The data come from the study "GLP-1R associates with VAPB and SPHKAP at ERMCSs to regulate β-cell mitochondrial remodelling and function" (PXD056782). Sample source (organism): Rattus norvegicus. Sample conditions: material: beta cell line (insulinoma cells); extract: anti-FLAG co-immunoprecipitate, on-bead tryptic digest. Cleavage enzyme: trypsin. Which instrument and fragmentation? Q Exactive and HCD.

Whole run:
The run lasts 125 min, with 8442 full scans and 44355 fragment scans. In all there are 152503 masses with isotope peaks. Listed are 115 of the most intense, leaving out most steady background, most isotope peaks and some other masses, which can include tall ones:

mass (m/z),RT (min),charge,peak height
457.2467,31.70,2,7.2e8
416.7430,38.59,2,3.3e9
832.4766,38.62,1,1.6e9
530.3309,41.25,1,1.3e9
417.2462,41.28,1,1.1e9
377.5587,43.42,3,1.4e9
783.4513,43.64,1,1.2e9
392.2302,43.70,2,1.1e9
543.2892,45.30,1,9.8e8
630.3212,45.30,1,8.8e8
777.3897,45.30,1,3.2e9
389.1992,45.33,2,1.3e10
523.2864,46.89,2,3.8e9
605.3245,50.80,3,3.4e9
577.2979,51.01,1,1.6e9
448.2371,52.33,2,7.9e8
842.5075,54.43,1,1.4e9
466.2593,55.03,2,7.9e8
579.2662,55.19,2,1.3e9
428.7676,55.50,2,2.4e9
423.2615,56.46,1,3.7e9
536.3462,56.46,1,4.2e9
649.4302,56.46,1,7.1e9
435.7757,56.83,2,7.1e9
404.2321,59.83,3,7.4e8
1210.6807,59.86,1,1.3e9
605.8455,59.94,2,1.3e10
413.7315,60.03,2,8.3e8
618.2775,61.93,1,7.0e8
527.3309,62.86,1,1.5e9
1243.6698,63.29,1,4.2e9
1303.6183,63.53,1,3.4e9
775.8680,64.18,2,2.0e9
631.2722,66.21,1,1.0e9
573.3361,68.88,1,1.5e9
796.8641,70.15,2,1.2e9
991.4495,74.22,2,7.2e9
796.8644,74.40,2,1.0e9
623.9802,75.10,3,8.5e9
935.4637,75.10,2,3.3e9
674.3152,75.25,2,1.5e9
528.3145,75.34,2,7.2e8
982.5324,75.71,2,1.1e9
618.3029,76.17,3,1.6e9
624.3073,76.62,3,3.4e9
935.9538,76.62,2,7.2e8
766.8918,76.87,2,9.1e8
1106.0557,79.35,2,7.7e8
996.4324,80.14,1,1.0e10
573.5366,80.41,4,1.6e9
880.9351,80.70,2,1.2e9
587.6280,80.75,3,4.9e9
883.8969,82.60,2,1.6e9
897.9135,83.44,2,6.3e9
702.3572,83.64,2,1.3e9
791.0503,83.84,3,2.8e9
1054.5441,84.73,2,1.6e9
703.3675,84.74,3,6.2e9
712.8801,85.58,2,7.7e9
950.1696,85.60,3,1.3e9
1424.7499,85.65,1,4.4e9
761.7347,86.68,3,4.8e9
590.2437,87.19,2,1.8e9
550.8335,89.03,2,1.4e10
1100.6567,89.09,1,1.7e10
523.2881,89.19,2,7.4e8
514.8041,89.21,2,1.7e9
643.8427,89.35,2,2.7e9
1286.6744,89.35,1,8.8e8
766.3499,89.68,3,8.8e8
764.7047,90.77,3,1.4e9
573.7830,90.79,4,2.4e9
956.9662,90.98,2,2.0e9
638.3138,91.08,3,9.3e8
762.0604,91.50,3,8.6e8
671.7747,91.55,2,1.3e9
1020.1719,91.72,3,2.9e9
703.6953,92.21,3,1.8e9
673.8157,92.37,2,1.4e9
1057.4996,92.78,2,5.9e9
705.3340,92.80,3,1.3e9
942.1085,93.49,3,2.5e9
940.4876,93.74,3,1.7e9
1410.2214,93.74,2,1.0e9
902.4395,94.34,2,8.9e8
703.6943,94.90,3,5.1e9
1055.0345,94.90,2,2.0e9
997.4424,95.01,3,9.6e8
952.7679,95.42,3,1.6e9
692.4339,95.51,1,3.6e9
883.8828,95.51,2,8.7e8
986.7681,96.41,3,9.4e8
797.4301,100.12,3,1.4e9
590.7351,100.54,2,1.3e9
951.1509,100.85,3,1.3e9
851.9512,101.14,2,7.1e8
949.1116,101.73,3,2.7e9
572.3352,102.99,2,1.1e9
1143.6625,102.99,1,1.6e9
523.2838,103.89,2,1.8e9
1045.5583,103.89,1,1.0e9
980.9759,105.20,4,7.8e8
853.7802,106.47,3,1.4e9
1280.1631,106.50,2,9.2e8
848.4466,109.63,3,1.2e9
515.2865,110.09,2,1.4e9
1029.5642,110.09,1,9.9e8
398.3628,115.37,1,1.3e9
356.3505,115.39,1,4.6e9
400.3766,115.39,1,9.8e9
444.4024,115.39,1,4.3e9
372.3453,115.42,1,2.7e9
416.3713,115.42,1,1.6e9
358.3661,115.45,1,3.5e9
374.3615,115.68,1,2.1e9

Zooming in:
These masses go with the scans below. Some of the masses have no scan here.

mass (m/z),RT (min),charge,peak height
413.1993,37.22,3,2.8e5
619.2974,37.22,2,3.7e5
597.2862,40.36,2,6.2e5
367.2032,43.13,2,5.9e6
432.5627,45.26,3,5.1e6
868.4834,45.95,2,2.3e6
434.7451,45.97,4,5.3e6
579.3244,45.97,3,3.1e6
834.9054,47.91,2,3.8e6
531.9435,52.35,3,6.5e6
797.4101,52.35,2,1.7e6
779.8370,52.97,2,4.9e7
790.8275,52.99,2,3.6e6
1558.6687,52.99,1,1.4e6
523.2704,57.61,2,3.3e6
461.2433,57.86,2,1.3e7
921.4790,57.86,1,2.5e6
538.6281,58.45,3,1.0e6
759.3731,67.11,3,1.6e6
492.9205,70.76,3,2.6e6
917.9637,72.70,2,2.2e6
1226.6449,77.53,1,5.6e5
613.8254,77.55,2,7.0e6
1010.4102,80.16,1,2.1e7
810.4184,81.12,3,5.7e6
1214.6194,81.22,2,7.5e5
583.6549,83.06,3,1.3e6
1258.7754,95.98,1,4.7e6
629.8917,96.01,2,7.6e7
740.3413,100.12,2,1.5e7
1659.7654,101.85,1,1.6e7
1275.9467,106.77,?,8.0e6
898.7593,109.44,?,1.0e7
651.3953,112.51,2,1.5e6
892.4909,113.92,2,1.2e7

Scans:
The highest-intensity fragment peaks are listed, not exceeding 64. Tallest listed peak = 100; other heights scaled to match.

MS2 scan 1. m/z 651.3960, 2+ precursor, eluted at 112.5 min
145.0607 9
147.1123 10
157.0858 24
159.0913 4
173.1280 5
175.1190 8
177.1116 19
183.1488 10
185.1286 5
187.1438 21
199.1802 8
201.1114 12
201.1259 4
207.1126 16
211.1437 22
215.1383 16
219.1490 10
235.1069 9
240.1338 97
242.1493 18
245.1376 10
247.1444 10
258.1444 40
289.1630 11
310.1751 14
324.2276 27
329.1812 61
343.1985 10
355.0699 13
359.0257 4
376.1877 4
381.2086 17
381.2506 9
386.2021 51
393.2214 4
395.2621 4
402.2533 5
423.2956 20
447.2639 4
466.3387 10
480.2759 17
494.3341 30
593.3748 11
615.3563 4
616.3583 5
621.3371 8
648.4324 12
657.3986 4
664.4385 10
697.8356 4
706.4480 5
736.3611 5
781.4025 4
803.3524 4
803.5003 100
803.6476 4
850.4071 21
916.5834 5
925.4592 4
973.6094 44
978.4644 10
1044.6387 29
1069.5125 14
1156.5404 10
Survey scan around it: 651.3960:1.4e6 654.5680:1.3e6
Ranked matches:
- [+43.0058]-TLAGLPLLVAYK [highly likely, 90%]
Marked peaks: b1 (145.06) | y1 (147.11) | int LP-CO (183.15) | int LA (185.13) | int AY-CO (207.11) | int LP (211.14) | int AY (235.11) | b2-H2O (240.13) | int LAG (242.15) | b2 (258.14) | y2 (310.18) | int LPL (324.23) | b3 (329.18) | y3 (381.21) | int GLPL (381.25) | b4 (386.20) | y7++ (402.25) | int PLLV (423.30) | y4 (480.28) | int PLLVA (494.33) | int PLLVAY (657.40) | y6 (706.45) | y7 (803.50) | y8 (916.58) | y9 (973.61) | y10 (1044.64)

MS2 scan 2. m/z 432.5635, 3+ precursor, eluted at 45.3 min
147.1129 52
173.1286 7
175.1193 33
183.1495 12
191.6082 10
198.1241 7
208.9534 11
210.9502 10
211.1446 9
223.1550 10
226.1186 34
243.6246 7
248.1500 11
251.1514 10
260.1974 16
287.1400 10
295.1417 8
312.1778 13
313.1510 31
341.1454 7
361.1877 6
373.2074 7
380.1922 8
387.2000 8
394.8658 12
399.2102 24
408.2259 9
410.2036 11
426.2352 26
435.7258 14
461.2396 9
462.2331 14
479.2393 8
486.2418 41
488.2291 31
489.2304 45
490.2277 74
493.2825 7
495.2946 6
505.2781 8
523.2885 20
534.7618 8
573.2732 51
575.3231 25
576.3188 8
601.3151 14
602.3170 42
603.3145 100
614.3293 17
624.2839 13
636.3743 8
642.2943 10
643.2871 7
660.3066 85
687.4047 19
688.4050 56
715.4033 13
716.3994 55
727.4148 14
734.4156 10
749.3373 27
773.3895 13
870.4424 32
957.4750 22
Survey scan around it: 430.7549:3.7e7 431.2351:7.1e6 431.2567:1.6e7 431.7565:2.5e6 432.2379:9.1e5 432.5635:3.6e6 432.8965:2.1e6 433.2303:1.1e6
Ranked matches:
- LPQSPLSSSSHR [almost certain, 99%]
Marked peaks: y1 (175.12) | a2 (183.15) | b2 (211.14) | y4++ (243.62) | y5++ (287.14) | int PQS-H2O (295.14) | y2 (312.18) | int PQS (313.15) | y7++ (387.20) | y11+++ (394.87) | y3 (399.21) | b4-H2O (408.23) | int PQSP (410.20) | b4 (426.24) | y8++ (435.73) | y9++ (479.24) | y4 (486.24) | a5 (495.29) | b5-H2O (505.28) | b5 (523.29) | y10-NH3++ (534.76) | y5 (573.27) | b6 (636.37) | y6-H2O (642.29) | y6 (660.31) | y7 (773.39) | y8 (870.44) | y9 (957.48)

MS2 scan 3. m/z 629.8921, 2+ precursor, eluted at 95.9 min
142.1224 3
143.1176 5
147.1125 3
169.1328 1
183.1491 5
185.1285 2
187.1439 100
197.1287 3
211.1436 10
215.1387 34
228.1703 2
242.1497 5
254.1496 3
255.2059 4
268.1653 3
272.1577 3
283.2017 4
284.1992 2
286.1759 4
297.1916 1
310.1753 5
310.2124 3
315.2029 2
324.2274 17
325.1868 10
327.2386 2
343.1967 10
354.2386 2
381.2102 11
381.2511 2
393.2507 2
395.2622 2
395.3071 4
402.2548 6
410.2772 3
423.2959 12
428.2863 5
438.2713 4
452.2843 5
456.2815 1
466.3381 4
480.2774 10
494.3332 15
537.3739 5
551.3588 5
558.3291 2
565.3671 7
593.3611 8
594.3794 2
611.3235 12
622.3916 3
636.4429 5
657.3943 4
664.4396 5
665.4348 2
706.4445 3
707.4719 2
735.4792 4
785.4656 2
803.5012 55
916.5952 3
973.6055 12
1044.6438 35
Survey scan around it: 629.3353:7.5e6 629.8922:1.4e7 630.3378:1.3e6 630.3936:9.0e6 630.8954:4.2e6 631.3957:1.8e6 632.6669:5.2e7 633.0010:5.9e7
Relative to scan 1, this peptide measures about 43.01 Da lighter. The peaks in common include that scan's y2, y3, y4, y6, y7, y7++, y9 and y10. Shifted by that mass: that scan's b2 to 215.14, b3 to 286.18, b4 to 343.20.
Ranked matches:
- TLAGLPLLVAYK [almost certain, 99%]
Marked peaks: y1 (147.11) | int LP-CO (183.15) | int LA (185.13) | a2 (187.14) | b2-H2O (197.13) | int LP (211.14) | b2 (215.14) | int LAG (242.15) | b3-H2O (268.17) | b3 (286.18) | y2 (310.18) | a4 (315.20) | int LPL (324.23) | b4-H2O (325.19) | b4 (343.20) | y3 (381.21) | int GLPL (381.25) | y7++ (402.25) | int PLLV (423.30) | a5 (428.29) | b5-H2O (438.27) | b5 (456.28) | y4 (480.28) | int PLLVA (494.33) | y5 (593.36) | int PLLVAY (657.39) | y6 (706.44) | y7 (803.50) | y9 (973.61) | y10 (1044.64)

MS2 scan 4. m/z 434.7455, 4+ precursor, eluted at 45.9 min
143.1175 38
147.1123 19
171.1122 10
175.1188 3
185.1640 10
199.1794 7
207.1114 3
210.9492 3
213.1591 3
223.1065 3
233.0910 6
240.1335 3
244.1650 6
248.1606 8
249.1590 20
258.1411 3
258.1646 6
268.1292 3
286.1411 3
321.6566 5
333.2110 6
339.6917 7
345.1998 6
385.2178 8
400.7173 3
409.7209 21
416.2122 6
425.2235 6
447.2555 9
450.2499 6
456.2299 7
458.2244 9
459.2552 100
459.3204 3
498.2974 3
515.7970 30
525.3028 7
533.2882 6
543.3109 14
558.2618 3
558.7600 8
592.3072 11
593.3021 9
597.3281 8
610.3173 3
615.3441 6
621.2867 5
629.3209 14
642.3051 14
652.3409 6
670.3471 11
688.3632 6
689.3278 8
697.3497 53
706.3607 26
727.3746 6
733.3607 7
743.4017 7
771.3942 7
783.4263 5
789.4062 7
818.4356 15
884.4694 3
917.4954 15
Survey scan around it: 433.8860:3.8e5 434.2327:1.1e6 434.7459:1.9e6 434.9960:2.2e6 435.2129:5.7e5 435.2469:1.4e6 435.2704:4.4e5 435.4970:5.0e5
Ranked matches:
- LKETAYIVERPSTTK [almost certain, 99%]
Marked peaks: y1 (147.11) | y2 (248.16) | y5-H2O++ (258.14) | int PST-H2O (268.13) | int PST (286.14) | y6++ (345.20) | int VER (385.22) | y7-H2O++ (400.72) | y7++ (409.72) | int AYIV (447.26) | y8-H2O++ (450.25) | y8++ (459.26) | y9++ (515.80) | b5-H2O (525.30) | y5 (533.29) | b5 (543.31) | y10++ (597.33) | b6-H2O (688.36) | y7 (818.44) | y8 (917.50)

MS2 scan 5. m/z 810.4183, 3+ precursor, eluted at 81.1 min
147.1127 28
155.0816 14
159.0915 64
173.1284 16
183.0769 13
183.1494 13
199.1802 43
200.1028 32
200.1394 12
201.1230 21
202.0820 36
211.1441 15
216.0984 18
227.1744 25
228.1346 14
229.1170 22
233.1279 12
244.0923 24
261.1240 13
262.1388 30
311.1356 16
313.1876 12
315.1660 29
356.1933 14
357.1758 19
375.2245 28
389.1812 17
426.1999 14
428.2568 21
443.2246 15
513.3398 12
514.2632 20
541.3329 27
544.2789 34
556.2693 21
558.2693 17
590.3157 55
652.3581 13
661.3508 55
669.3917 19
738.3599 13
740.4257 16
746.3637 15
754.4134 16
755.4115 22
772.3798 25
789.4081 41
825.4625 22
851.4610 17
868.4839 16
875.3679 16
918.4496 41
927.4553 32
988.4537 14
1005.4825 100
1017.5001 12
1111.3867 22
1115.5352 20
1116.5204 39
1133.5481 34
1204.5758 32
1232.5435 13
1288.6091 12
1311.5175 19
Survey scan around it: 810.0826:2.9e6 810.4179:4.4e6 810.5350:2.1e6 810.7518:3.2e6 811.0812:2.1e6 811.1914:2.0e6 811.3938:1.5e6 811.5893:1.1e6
Ranked matches:
- LISNLQAQLDQAQSEQASQLDK at M+1 [almost certain, 99%]
Marked peaks: y1 (147.11) | int IS-CO (173.13) | a2 (199.18) | int QA (200.10) | int NL-CO (200.14) | int IS (201.12) | int SN (202.08) | int QS (216.10) | b2 (227.17) | int NL (228.13) | int LD (229.12) | int DQ (244.09) | y2 (262.14) | int LQA (313.19) | int ISN (315.17) | int NLQ (356.19) | int QLD (357.18) | y3 (375.22) | int SNLQ (443.22) | a5 (513.34) | b5 (541.33) | y10-H2O++ (558.27) | y5 (590.32) | b6-NH3 (652.36) | y6 (661.35) | b6 (669.39) | b7 (740.43) | y7-NH3 (772.38) | y7 (789.41) | b8-NH3 (851.46) | b8 (868.48) | y8 (918.45) | y9-NH3 (988.45) | y9 (1005.48) | y10-H2O (1115.54) | y10-NH3 (1116.52) | y10 (1133.55) | y11 (1204.58)

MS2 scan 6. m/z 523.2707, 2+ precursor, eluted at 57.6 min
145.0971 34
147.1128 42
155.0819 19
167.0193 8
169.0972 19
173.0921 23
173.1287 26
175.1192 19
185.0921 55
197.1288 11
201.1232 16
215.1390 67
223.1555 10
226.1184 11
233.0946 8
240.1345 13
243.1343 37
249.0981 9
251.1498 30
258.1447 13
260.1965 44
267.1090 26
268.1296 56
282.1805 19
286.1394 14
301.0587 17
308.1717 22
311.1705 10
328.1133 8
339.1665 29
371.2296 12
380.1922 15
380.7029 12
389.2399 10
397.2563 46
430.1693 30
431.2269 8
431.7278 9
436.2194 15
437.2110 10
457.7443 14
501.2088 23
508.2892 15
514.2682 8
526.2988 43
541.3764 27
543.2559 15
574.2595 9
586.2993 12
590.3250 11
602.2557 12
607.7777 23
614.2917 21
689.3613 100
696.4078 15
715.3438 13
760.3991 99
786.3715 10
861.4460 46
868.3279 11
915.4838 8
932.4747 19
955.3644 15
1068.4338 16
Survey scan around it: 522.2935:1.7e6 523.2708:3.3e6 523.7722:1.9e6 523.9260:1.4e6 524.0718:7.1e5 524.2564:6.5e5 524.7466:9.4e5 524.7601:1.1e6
Ranked matches:
- [+42.0106]-AATAYEHLK [almost certain, 99%]
Marked peaks: int AT-CO (145.10) | y1 (147.11) | int AT-H2O (155.08) | int AT (173.09) | b2 (185.09) | int HL-CO (223.16) | int EH-H2O (249.10) | int HL (251.15) | a3 (258.14) | y2 (260.20) | int EH (267.11) | b3-H2O (268.13) | b3 (286.14) | b4-H2O (339.17) | int EHL (380.19) | y6++ (380.70) | y3 (397.26) | int YEH (430.17) | y7++ (431.23) | y7++ M+1 (431.73) | y8-H2O++ (457.74) | int AYEH (501.21) | y4-H2O (508.29) | precursor-H2O++ (514.27) | y4 (526.30) | int YEHL (543.26) | y5 (689.36) | y6 (760.40) | y7 (861.45) | y8 (932.47)

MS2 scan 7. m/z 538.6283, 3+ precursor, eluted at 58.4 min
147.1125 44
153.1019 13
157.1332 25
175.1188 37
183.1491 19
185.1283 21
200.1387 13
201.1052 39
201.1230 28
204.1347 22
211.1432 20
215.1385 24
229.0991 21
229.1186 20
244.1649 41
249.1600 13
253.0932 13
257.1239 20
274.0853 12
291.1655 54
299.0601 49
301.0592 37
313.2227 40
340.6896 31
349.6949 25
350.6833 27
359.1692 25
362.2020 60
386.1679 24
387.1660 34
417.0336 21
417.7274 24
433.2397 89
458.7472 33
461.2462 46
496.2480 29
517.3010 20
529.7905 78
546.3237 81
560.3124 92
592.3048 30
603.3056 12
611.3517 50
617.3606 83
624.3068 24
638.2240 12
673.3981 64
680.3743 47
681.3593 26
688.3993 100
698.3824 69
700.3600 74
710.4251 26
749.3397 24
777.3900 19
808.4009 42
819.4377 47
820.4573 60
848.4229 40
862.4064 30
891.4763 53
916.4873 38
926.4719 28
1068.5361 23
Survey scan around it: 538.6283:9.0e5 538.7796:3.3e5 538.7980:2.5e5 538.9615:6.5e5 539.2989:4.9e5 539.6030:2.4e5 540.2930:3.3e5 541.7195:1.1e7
Ranked matches:
- KALPSNSPMAALAASGK [almost certain, 99%]
Marked peaks: y1 (147.11) | int AL-CO (157.13) | int LP-CO (183.15) | int AL (185.13) | b2 (200.14) | int PM-CO (201.11) | y2 (204.13) | int LP (211.14) | int PM (229.10) | b5++ (249.16) | y3 (291.17) | b3 (313.22) | b7-H2O++ (340.69) | b7++ (349.69) | y4 (362.20) | int PSNS (386.17) | int SPMA (387.17) | y5 (433.24) | y10++ (458.75) | y6 (546.32) | b6 (611.35) | y7 (617.36) | b7-H2O (680.37) | b7-NH3 (681.36) | y8 (688.40) | b7 (698.38) | y9 (819.44) | y10 (916.49) | b9 (926.47)

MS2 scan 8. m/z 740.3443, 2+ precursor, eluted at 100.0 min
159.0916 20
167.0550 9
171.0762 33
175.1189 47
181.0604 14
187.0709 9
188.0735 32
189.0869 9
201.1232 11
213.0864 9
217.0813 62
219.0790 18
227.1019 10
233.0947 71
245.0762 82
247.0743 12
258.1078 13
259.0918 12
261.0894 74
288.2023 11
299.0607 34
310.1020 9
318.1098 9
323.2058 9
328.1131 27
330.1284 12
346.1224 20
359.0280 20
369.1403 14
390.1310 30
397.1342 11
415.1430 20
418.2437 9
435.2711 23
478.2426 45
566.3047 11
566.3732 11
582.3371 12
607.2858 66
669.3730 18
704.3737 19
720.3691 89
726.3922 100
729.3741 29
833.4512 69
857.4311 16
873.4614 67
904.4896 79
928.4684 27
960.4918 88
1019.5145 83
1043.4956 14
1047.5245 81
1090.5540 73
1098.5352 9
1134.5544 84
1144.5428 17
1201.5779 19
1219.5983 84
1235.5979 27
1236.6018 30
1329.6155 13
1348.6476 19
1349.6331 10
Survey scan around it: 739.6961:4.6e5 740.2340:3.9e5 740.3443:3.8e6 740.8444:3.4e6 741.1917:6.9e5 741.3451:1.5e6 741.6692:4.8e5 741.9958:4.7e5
Ranked matches:
- MEEADALIESLCR [almost certain, 99%]
Marked peaks: y1 (175.12) | int AD (187.07) | int ES-CO (189.09) | int SL (201.12) | int ES (217.08) | a2 (233.09) | int ADA (258.11) | int EE (259.09) | b2 (261.09) | int EEA (330.13) | b3 (390.13) | y4 (478.24) | y5 (607.29) | y6 (720.37) | y7 (833.45) | y8 (904.49) | y9 (1019.51) | y10 (1090.55) | y11-H2O (1201.58) | y11 (1219.60) | y12 (1348.65)
Probably mixed in: DETSSSFGSFFLR/2 at m/z 740.34, with b2 (245.08) | y2 (288.20) | b3 (346.12) | y3 (435.27) | y4 (582.34) | y5 (669.37) | y6 (726.39) | y7 (873.46) | y8 (960.49) | y9 (1047.52) | y10 (1134.55) | y11 (1235.60)

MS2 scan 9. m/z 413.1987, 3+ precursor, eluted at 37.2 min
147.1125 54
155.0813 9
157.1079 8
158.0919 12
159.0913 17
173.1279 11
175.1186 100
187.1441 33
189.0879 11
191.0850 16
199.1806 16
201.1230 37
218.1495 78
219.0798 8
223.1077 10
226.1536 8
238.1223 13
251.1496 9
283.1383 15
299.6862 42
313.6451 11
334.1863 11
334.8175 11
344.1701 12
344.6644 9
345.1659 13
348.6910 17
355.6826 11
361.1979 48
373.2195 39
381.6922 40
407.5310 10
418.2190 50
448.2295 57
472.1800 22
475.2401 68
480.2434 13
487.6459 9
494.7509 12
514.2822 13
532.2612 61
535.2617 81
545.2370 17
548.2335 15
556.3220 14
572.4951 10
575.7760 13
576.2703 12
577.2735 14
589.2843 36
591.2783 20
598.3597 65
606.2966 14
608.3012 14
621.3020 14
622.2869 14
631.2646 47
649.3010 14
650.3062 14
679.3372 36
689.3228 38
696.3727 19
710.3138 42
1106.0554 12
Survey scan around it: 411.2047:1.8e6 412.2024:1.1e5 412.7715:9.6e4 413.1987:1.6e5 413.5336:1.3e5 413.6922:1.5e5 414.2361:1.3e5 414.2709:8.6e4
Ranked matches:
- SYR[+14.0157]GGGGGGGGWR [highly likely, 85%]
Marked peaks: y1-H2O (157.11) | y1-NH3 (158.09) | immonium W (159.09) | y1 (175.12) | a2 (223.11) | y4++ (238.12) | y2-NH3 (344.17) | b8-H2O++ (344.66) | y2 (361.20) | y3 (418.22) | int YR[+14.0157]GG (448.23) | y4 (475.24) | y5 (532.26) | b5 (535.26) | y12++ (575.78) | y6 (589.28) | b7 (649.30)

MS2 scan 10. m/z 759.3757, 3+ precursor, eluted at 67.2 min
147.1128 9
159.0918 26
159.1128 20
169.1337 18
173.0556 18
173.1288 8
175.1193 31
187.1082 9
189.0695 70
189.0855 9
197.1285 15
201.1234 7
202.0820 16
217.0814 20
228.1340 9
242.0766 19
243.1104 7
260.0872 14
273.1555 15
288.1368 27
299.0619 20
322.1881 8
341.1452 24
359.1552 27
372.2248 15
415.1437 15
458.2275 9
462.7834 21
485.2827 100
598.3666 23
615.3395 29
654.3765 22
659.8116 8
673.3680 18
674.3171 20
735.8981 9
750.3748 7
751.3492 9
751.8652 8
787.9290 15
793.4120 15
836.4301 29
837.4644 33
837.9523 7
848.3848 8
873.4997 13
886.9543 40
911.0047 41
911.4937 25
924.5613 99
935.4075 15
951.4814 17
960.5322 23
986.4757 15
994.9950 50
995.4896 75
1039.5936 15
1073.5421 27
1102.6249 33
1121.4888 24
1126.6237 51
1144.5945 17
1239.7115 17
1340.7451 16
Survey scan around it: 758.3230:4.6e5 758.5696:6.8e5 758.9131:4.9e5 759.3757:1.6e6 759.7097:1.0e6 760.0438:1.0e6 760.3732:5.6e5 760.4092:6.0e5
Ranked matches:
- MGVSETSDETISDPTKLPVNR [almost certain, 99%]
Marked peaks: int VS-CO (159.11) | int PV-CO (169.13) | int IS-CO (173.13) | y1 (175.12) | int VS (187.11) | b2 (189.07) | int TS (189.09) | int PV (197.13) | int IS (201.12) | int SE (217.08) | b3 (288.14) | y8++ (462.78) | y4 (485.28) | y5 (598.37) | y15++ (836.43) | y16++ (886.95) | y8 (924.56) | y17++ (951.48) | y18-NH3++ (986.48) | y18++ (995.00) | y18++ M+1 (995.49) | y9 (1039.59) | y10 (1126.62) | y11 (1239.71) | y12 (1340.75)

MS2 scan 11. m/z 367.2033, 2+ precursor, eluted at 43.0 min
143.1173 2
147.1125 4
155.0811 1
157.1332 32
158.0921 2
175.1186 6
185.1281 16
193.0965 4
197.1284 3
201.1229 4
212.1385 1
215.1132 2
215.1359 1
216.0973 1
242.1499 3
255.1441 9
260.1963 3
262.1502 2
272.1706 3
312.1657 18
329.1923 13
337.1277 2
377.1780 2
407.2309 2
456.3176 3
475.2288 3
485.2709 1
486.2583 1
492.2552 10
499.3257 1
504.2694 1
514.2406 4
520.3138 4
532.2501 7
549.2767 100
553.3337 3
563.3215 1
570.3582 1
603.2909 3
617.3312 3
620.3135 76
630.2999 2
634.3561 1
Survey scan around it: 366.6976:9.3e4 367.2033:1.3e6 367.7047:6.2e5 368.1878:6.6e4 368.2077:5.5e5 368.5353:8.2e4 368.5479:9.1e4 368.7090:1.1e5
Ranked matches:
- LAGYGPR [almost certain, 99%]
Marked peaks: int GP (155.08) | a2 (157.13) | y1-NH3 (158.09) | y1 (175.12) | b2 (185.13) | b3 (242.15) | y2-NH3 (255.14) | y2 (272.17) | y3-NH3 (312.17) | y3 (329.19) | y4-NH3 (475.23) | y4 (492.26) | y5-NH3 (532.25) | y5 (549.28) | y6-NH3 (603.29) | y6 (620.31)

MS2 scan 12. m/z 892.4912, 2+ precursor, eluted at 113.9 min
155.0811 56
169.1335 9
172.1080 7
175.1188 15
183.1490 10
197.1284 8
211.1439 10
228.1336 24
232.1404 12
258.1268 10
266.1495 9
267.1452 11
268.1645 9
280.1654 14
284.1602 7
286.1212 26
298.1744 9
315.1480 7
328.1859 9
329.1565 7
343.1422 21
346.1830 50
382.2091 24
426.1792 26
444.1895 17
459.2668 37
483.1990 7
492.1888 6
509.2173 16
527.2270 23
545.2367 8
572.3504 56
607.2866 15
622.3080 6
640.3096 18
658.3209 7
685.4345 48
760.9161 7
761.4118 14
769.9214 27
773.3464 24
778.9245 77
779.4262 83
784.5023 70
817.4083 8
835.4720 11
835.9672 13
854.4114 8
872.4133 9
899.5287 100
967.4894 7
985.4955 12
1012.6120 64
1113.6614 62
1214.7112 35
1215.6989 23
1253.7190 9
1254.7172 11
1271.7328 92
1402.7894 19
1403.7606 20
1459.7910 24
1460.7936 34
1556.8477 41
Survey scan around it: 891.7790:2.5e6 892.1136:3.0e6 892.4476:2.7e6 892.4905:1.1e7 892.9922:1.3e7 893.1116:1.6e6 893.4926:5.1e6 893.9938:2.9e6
Ranked matches:
- [+43.0058]-ALPGMGTTIDVILINGR [highly likely, 85%]
Marked peaks: int PG (155.08) | y1 (175.12) | int LP-CO (183.15) | int LP (211.14) | b2 (228.13) | y2 (232.14) | int LPG (268.16) | int PGM (286.12) | int IDV (328.19) | y3-NH3 (329.16) | int PGMG (343.14) | y3 (346.18) | b4 (382.21) | int PGMGT (444.19) | y4 (459.27) | int PGMGTT (545.24) | y5 (572.35) | y6 (685.43) | y15-H2O++ (769.92) | y15++ (778.92) | y15++ M+1 (779.43) | y7 (784.50) | y16++ (835.47) | y16++ M+1 (835.97) | y8 (899.53) | y9 (1012.61) | y10 (1113.66) | y11 (1214.71) | y12-H2O (1253.72) | y12-H2O M+1 (1254.72) | y12 (1271.73) | y14 (1459.79) | y14 M+1 (1460.79) | y15 (1556.85)

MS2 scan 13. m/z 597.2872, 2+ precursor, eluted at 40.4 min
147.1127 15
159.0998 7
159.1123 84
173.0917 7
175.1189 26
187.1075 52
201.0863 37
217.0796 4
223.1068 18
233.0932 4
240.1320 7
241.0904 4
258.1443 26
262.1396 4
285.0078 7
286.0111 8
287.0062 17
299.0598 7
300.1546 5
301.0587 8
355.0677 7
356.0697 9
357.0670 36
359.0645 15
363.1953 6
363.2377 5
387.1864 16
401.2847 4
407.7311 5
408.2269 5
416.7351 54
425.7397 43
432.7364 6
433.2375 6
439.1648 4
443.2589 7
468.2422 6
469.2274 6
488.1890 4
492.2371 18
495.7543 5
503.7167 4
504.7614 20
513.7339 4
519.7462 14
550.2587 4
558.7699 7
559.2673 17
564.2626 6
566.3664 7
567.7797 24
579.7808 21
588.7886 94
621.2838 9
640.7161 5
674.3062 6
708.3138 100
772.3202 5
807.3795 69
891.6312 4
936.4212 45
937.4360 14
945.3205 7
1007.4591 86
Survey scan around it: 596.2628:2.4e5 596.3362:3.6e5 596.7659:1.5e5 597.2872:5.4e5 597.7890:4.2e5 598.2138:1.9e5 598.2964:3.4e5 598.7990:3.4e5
Ranked matches:
- SVAEVSEESTR [almost certain, 99%]
Marked peaks: a2 (159.11) | int AE-CO (173.09) | y1 (175.12) | b2 (187.11) | int AE (201.09) | int SE (217.08) | b3-H2O (240.13) | b3 (258.14) | int VAE (300.15) | y3 (363.20) | b4 (387.19) | b5-H2O (468.24) | y4 (492.24) | y5 (621.28) | y6 (708.31) | y7 (807.38) | y8 (936.42) | y9 (1007.46)

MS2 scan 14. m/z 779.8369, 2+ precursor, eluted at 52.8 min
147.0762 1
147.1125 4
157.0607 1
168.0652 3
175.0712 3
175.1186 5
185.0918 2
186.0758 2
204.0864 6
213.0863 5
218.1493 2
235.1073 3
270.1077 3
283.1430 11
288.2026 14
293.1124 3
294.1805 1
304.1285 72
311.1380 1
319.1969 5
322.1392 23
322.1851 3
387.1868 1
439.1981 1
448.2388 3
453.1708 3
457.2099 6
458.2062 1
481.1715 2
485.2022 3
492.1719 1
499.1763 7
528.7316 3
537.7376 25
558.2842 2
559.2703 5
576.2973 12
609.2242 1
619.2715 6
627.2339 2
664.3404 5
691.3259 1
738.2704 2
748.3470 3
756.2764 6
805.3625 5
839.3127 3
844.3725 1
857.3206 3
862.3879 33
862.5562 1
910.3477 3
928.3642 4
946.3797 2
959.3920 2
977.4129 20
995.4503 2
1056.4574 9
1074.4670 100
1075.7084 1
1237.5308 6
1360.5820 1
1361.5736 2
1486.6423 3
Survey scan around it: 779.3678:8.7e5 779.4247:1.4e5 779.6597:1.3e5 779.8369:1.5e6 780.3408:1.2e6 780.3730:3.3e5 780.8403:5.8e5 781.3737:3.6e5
Ranked matches:
- SSFYPDGGGDQETAK [almost certain, 99%]
Marked peaks: a2 (147.08) | y1 (147.11) | b2-H2O (157.06) | b2 (175.07) | int PD-CO (185.09) | int PD (213.09) | y2 (218.15) | int SF (235.11) | int PDG (270.11) | int FY-CO (283.14) | b3-H2O (304.13) | int FY (311.14) | y3 (319.20) | b3 (322.14) | y4 (448.24) | a4 (457.21) | b4 (485.20) | int PDGGGD (499.18) | y11-H2O++ (528.73) | y11++ (537.74) | y5-H2O (558.28) | y5-NH3 (559.27) | y5 (576.30) | y12++ (619.27) | y6 (691.33) | y7 (748.35) | y8 (805.36) | y9-H2O (844.37) | y9 (862.39) | y10 (977.41) | y11-H2O (1056.46) | y11 (1074.47) | y12 (1237.53)

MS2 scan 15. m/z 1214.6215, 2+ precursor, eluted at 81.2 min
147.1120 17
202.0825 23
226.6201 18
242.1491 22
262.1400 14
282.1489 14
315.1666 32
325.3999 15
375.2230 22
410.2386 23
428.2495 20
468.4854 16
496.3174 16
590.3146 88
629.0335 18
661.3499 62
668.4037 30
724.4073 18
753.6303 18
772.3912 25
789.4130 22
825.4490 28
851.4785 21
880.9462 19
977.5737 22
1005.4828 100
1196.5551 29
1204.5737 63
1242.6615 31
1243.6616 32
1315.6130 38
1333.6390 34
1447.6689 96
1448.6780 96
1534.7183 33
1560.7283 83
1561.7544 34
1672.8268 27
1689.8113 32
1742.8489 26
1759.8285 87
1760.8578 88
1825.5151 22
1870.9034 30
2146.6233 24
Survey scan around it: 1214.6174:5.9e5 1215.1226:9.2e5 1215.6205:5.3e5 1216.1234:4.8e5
Ranked matches:
- LISNLQAQLDQAQSEQASQLDK [almost certain, 99%]
Marked peaks: y1 (147.11) | int SN (202.08) | int LQ (242.15) | y2 (262.14) | int ISN (315.17) | y3 (375.22) | b4-H2O (410.24) | b4 (428.25) | y5 (590.31) | y6 (661.35) | y7-NH3 (772.39) | y7 (789.41) | y9 (1005.48) | y11 (1204.57) | y12-NH3 (1315.61) | y13 (1447.67) | y13 M+1 (1448.68) | y14 (1560.73) | y16-NH3 (1742.85) | y16 (1759.83) | y17-NH3 (1870.90)

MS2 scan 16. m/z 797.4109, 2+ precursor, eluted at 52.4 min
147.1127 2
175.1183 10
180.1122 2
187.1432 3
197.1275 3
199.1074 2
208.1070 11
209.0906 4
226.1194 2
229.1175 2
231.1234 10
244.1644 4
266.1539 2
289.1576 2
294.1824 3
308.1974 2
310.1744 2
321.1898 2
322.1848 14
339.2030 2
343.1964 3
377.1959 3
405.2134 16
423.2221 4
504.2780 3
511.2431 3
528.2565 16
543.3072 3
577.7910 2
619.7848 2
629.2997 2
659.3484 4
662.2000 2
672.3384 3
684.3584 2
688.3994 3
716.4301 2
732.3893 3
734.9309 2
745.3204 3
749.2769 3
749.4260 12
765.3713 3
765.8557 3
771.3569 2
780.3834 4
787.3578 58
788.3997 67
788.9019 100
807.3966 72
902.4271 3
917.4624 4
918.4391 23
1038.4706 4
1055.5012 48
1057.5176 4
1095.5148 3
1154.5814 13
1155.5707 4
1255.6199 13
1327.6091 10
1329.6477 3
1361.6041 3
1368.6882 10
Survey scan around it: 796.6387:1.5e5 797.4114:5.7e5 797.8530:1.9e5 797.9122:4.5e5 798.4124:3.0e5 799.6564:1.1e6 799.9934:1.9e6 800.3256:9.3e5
Ranked matches:
- QPITVHEGQNICVR [almost certain, 99%]
Marked peaks: y1 (175.12) | b2-H2O (208.11) | b2-NH3 (209.09) | b2 (226.12) | b3-H2O (321.19) | b3 (339.20) | y3 (377.20) | b4-NH3 (423.22) | y9++ (528.26) | y10++ (577.79) | b6-NH3 (659.35) | y6 (732.39) | precursor-H2O++ (788.40) | precursor-NH3++ (788.90) | y8 (918.44) | y9-NH3 (1038.47) | y9 (1055.50) | y10 (1154.58) | y11 (1255.62) | y12 (1368.69)

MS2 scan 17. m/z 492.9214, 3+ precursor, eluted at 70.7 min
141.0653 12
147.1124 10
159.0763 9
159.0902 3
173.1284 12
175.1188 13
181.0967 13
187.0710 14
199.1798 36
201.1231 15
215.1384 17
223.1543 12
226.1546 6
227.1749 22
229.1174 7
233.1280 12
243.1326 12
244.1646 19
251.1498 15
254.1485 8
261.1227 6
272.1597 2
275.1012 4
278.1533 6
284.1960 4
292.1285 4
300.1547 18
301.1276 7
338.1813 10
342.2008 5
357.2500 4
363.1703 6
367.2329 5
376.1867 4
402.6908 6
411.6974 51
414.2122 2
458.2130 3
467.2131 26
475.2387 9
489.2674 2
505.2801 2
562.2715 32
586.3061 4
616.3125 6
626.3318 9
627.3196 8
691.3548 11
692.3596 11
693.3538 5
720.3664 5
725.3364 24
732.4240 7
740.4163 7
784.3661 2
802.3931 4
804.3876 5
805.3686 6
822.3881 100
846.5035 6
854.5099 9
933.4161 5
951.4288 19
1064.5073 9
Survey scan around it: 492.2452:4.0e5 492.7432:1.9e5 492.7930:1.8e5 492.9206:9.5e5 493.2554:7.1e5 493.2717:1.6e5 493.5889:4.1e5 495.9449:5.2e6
Ranked matches:
- ADLLLEPYSHYR [almost certain, 99%]
Marked peaks: a2 (159.08) | y1 (175.12) | b2 (187.07) | int LL-CO (199.18) | int DL-CO (201.12) | int LE-CO (215.14) | int LL (227.17) | int DL (229.12) | int PY-CO (233.13) | int LE (243.13) | int PY (261.12) | a3 (272.16) | b3 (300.15) | int HY (301.13) | y2 (338.18) | int DLL (342.20) | y5++ (363.17) | y6-H2O++ (402.69) | y6++ (411.70) | y3-NH3 (458.21) | y7-H2O++ (467.21) | y3 (475.24) | y4 (562.27) | y5 (725.34) | y6 (822.39) | y7-H2O (933.42) | y7 (951.43) | y8 (1064.51)

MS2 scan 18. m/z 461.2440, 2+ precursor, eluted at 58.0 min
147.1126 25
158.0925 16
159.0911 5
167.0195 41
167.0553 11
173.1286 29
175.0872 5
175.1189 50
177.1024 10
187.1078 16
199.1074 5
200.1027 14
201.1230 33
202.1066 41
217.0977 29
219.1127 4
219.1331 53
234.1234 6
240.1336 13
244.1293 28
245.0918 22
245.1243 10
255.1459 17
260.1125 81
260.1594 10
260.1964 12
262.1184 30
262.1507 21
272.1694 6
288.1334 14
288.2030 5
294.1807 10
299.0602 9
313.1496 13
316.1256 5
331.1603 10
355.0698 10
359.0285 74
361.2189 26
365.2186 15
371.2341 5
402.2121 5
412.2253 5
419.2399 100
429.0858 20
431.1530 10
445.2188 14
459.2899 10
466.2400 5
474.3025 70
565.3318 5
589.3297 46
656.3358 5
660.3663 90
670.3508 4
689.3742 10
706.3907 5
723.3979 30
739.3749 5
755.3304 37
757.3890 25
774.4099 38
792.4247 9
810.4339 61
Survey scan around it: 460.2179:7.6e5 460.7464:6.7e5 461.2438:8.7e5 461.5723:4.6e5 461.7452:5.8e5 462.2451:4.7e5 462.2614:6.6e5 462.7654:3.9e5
Ranked matches:
- FNADLVSR [almost certain, 99%]
Marked peaks: y1-NH3 (158.09) | y1 (175.12) | a2 (234.12) | b2-NH3 (245.09) | y2-NH3 (245.12) | b2 (262.12) | y2 (262.15) | b3-NH3 (316.13) | y3 (361.22) | b4-NH3 (431.15) | y4 (474.30) | y5 (589.33) | y6 (660.37) | y7-NH3 (757.39) | y7 (774.41)

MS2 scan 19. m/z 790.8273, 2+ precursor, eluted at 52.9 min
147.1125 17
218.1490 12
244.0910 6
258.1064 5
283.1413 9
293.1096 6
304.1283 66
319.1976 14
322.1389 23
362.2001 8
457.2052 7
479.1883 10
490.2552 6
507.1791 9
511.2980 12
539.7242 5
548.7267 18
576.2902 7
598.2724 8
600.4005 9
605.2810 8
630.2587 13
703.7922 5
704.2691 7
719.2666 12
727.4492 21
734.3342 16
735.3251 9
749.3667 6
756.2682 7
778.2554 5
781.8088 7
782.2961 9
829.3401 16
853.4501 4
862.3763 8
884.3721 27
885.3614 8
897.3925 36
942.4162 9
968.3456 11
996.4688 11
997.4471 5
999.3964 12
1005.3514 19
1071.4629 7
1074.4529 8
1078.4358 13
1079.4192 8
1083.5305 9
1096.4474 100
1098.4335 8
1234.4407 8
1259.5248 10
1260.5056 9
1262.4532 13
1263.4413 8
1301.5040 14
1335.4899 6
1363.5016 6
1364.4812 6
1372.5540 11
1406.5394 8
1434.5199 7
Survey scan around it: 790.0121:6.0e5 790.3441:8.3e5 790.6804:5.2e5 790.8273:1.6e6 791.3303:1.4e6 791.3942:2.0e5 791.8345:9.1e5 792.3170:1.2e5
Against scan 14, the neutral mass is about 21.98 Da heavier. Recurring here: that scan's b3, y1, y2 and y3. Shifted by that mass, divided by the ion's charge: scan 14's y10 to 999.40, y11 to 1096.45, y11++ to 548.73, y12++ to 630.26.
Ranked matches:
- SSFYPDGGGDQETAK with a sodium ion in place of a proton (+21.982 Da) (unlocalised) [highly likely, 90%]
Marked peaks: y1 (147.11) | y2 (218.15) | int DQ (244.09) | int QE (258.11) | b3-H2O (304.13) | y3 (319.20) | b3 (322.14) | y11-H2O++ (539.72) | y11++ (548.73) | y12++ (630.26) | y13++ (703.79) | b6 (719.27) | y10 (999.40) | b10 (1005.35) | y11-H2O (1078.44) | y11-NH3 (1079.42) | y11 (1096.45) | b12 (1262.45) | b13 (1363.50)

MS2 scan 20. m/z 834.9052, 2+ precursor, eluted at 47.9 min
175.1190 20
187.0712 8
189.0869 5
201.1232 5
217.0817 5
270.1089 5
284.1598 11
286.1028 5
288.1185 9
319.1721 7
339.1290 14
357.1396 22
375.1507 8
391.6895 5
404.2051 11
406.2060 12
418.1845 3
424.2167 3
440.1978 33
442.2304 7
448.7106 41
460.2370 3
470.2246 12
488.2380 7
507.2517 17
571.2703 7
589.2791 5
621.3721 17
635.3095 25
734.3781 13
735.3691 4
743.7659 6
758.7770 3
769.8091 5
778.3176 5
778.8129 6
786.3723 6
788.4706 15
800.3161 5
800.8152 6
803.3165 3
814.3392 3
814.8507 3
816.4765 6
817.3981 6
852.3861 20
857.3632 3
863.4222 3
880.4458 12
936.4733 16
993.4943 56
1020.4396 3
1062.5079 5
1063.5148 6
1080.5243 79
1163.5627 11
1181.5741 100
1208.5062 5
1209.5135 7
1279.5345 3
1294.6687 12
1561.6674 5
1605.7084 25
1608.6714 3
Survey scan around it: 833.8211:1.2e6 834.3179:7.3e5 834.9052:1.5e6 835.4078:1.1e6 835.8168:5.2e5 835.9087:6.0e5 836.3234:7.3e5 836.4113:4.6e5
Ranked matches:
- ADTSLTSGTTVQTSSGR [almost certain, 99%]
Marked peaks: y1 (175.12) | b2 (187.07) | int TS (189.09) | int SL (201.12) | int DT (217.08) | b3-H2O (270.11) | b3 (288.12) | y3 (319.17) | b4-H2O (357.14) | b4 (375.15) | y4 (406.21) | a5 (460.24) | b5-H2O (470.22) | b5 (488.24) | y5 (507.25) | b6-H2O (571.27) | b6 (589.28) | y6 (635.31) | y7 (734.38) | y9 (936.47) | y10 (993.49) | y11-H2O (1062.51) | y11-H2O M+1 (1063.51) | y11 (1080.52) | y12-H2O (1163.56) | y12 (1181.57) | y13 (1294.67)

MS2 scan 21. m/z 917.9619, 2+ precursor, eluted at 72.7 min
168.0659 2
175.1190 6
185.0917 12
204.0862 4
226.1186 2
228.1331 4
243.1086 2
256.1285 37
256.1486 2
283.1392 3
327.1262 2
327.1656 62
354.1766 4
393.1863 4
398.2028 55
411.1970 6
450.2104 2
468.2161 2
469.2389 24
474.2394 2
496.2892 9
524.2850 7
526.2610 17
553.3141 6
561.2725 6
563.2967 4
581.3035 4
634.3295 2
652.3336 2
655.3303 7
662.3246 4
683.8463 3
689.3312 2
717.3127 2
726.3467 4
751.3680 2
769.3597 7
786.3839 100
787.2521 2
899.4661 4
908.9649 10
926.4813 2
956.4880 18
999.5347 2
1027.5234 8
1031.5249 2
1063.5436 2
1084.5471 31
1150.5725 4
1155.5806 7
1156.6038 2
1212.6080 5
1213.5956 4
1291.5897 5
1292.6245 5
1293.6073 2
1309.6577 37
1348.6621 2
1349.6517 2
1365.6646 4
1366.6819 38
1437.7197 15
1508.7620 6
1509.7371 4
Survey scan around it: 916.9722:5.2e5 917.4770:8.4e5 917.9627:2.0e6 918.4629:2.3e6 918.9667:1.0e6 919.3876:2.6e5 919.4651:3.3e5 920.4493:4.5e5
Ranked matches:
- [+42.0106]-AAAAAAGPGAGAGIPGASGGGGAR [almost certain, 99%]
Marked peaks: y1 (175.12) | b2 (185.09) | int AGP (226.12) | a3 (228.13) | int GGGA (243.11) | b3 (256.13) | int AGPG (283.14) | b4 (327.17) | int PGAGA (354.18) | b5 (398.20) | int PGAGAG (411.20) | b6 (469.24) | y6 (474.24) | b7 (526.26) | y7 (561.27) | y17++ (655.33) | b9-H2O (662.32) | y18++ (683.85) | y9 (689.33) | b10 (751.37) | y10-NH3 (769.36) | y10 (786.38) | y11 (899.47) | y12 (956.49) | y13 (1027.52) | b14-H2O (1031.52) | y14 (1084.55) | y15 (1155.58) | y16 (1212.61) | y17-NH3 (1292.62) | y17 (1309.66) | y18-H2O (1348.66) | y18-NH3 (1349.65) | y18 (1366.68) | y19 (1437.72) | y20 (1508.76)

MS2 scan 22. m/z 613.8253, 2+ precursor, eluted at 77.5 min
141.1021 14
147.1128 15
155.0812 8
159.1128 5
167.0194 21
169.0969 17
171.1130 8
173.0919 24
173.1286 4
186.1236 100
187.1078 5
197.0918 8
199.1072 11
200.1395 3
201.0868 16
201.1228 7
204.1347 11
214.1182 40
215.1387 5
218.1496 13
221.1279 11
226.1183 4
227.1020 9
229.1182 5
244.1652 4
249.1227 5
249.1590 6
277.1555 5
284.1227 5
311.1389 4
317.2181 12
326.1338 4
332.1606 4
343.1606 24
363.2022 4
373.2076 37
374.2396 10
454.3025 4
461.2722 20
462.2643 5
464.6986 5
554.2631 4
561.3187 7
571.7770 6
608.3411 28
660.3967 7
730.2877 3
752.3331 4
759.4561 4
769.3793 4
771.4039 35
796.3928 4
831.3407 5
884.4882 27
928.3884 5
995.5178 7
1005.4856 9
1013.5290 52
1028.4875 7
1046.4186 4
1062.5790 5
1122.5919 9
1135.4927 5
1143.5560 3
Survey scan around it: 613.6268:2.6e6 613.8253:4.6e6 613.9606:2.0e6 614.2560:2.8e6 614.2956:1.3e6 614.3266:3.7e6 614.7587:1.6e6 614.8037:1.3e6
Ranked matches:
- NVELYFSGVAK [almost certain, 99%]
Marked peaks: y1 (147.11) | int VA (171.11) | a2 (186.12) | b2-NH3 (197.09) | y2-H2O (200.14) | y2-NH3 (201.12) | b2 (214.12) | y2 (218.15) | int VE (229.12) | int LY-CO (249.16) | int LY (277.16) | int YF (311.14) | y3 (317.22) | b3-NH3 (326.13) | b3 (343.16) | y4 (374.24) | y5 (461.27) | y6 (608.34) | y7 (771.40) | y8 (884.49) | y9-H2O (995.52) | y9 (1013.53)

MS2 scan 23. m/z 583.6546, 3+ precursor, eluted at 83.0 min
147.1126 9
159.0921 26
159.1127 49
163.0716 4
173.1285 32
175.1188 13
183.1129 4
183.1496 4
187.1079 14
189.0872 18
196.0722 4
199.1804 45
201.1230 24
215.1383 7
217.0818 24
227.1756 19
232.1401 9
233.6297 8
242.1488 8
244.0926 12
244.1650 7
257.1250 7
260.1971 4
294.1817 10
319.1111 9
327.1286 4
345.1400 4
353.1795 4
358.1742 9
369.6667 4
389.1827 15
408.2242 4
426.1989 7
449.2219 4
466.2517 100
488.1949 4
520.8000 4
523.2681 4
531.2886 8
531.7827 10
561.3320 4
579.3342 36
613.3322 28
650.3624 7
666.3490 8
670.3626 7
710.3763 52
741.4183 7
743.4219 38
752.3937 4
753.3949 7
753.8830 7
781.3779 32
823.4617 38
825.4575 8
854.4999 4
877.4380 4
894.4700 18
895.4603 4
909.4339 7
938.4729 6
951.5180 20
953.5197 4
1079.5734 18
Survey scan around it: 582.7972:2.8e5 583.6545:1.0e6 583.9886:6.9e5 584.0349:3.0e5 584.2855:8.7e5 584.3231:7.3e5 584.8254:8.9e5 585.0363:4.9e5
Ranked matches:
- LLQDTVQQLMLPHGR [almost certain, 99%]
Marked peaks: int TV-CO (173.13) | y1 (175.12) | int TV-H2O (183.11) | int DT-CO (189.09) | a2 (199.18) | int TV (201.12) | int DT (217.08) | b2 (227.18) | y2 (232.14) | y4++ (233.63) | int LQ (242.15) | int QD (244.09) | int QQ (257.13) | int QDT-H2O (327.13) | int QDT (345.14) | y4-NH3 (449.22) | y4 (466.25) | y9-NH3++ (531.78) | y5 (579.33) | y6 (710.38) | y7 (823.46) | y8 (951.52) | y9 (1079.57)

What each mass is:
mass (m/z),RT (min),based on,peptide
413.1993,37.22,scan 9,SYR[+14.0157]GGGGGGGGWR
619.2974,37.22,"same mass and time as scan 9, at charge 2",SYR[+14.0157]GGGGGGGGWR
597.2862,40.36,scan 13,SVAEVSEESTR
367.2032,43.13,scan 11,LAGYGPR
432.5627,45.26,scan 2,LPQSPLSSSSHR
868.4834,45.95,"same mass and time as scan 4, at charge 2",LKETAYIVERPSTTK
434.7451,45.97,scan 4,LKETAYIVERPSTTK
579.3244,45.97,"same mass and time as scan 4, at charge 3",LKETAYIVERPSTTK
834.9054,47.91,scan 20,ADTSLTSGTTVQTSSGR
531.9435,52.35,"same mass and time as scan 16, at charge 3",QPITVHEGQNICVR
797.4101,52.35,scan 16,QPITVHEGQNICVR
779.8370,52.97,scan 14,SSFYPDGGGDQETAK
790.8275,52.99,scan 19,"SSFYPDGGGDQETAK plus a sodium ion in place of a proton (+21.982 Da), site not determined"
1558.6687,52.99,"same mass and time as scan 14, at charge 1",SSFYPDGGGDQETAK
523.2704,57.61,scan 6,[+42.0106]-AATAYEHLK
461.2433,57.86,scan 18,FNADLVSR
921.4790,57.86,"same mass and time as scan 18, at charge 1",FNADLVSR
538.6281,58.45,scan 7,KALPSNSPMAALAASGK
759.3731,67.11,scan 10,MGVSETSDETISDPTKLPVNR
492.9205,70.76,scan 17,ADLLLEPYSHYR
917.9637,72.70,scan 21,[+42.0106]-AAAAAAGPGAGAGIPGASGGGGAR
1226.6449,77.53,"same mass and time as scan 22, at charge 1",NVELYFSGVAK
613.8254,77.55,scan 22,NVELYFSGVAK
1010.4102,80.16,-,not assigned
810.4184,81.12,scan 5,LISNLQAQLDQAQSEQASQLDK at M+1
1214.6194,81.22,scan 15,LISNLQAQLDQAQSEQASQLDK
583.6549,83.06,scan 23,LLQDTVQQLMLPHGR
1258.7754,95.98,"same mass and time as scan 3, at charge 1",TLAGLPLLVAYK
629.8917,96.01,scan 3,TLAGLPLLVAYK
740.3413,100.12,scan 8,MEEADALIESLCR
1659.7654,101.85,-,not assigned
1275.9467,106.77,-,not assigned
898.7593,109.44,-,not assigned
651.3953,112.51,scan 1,[+43.0058]-TLAGLPLLVAYK
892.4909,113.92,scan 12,[+43.0058]-ALPGMGTTIDVILINGR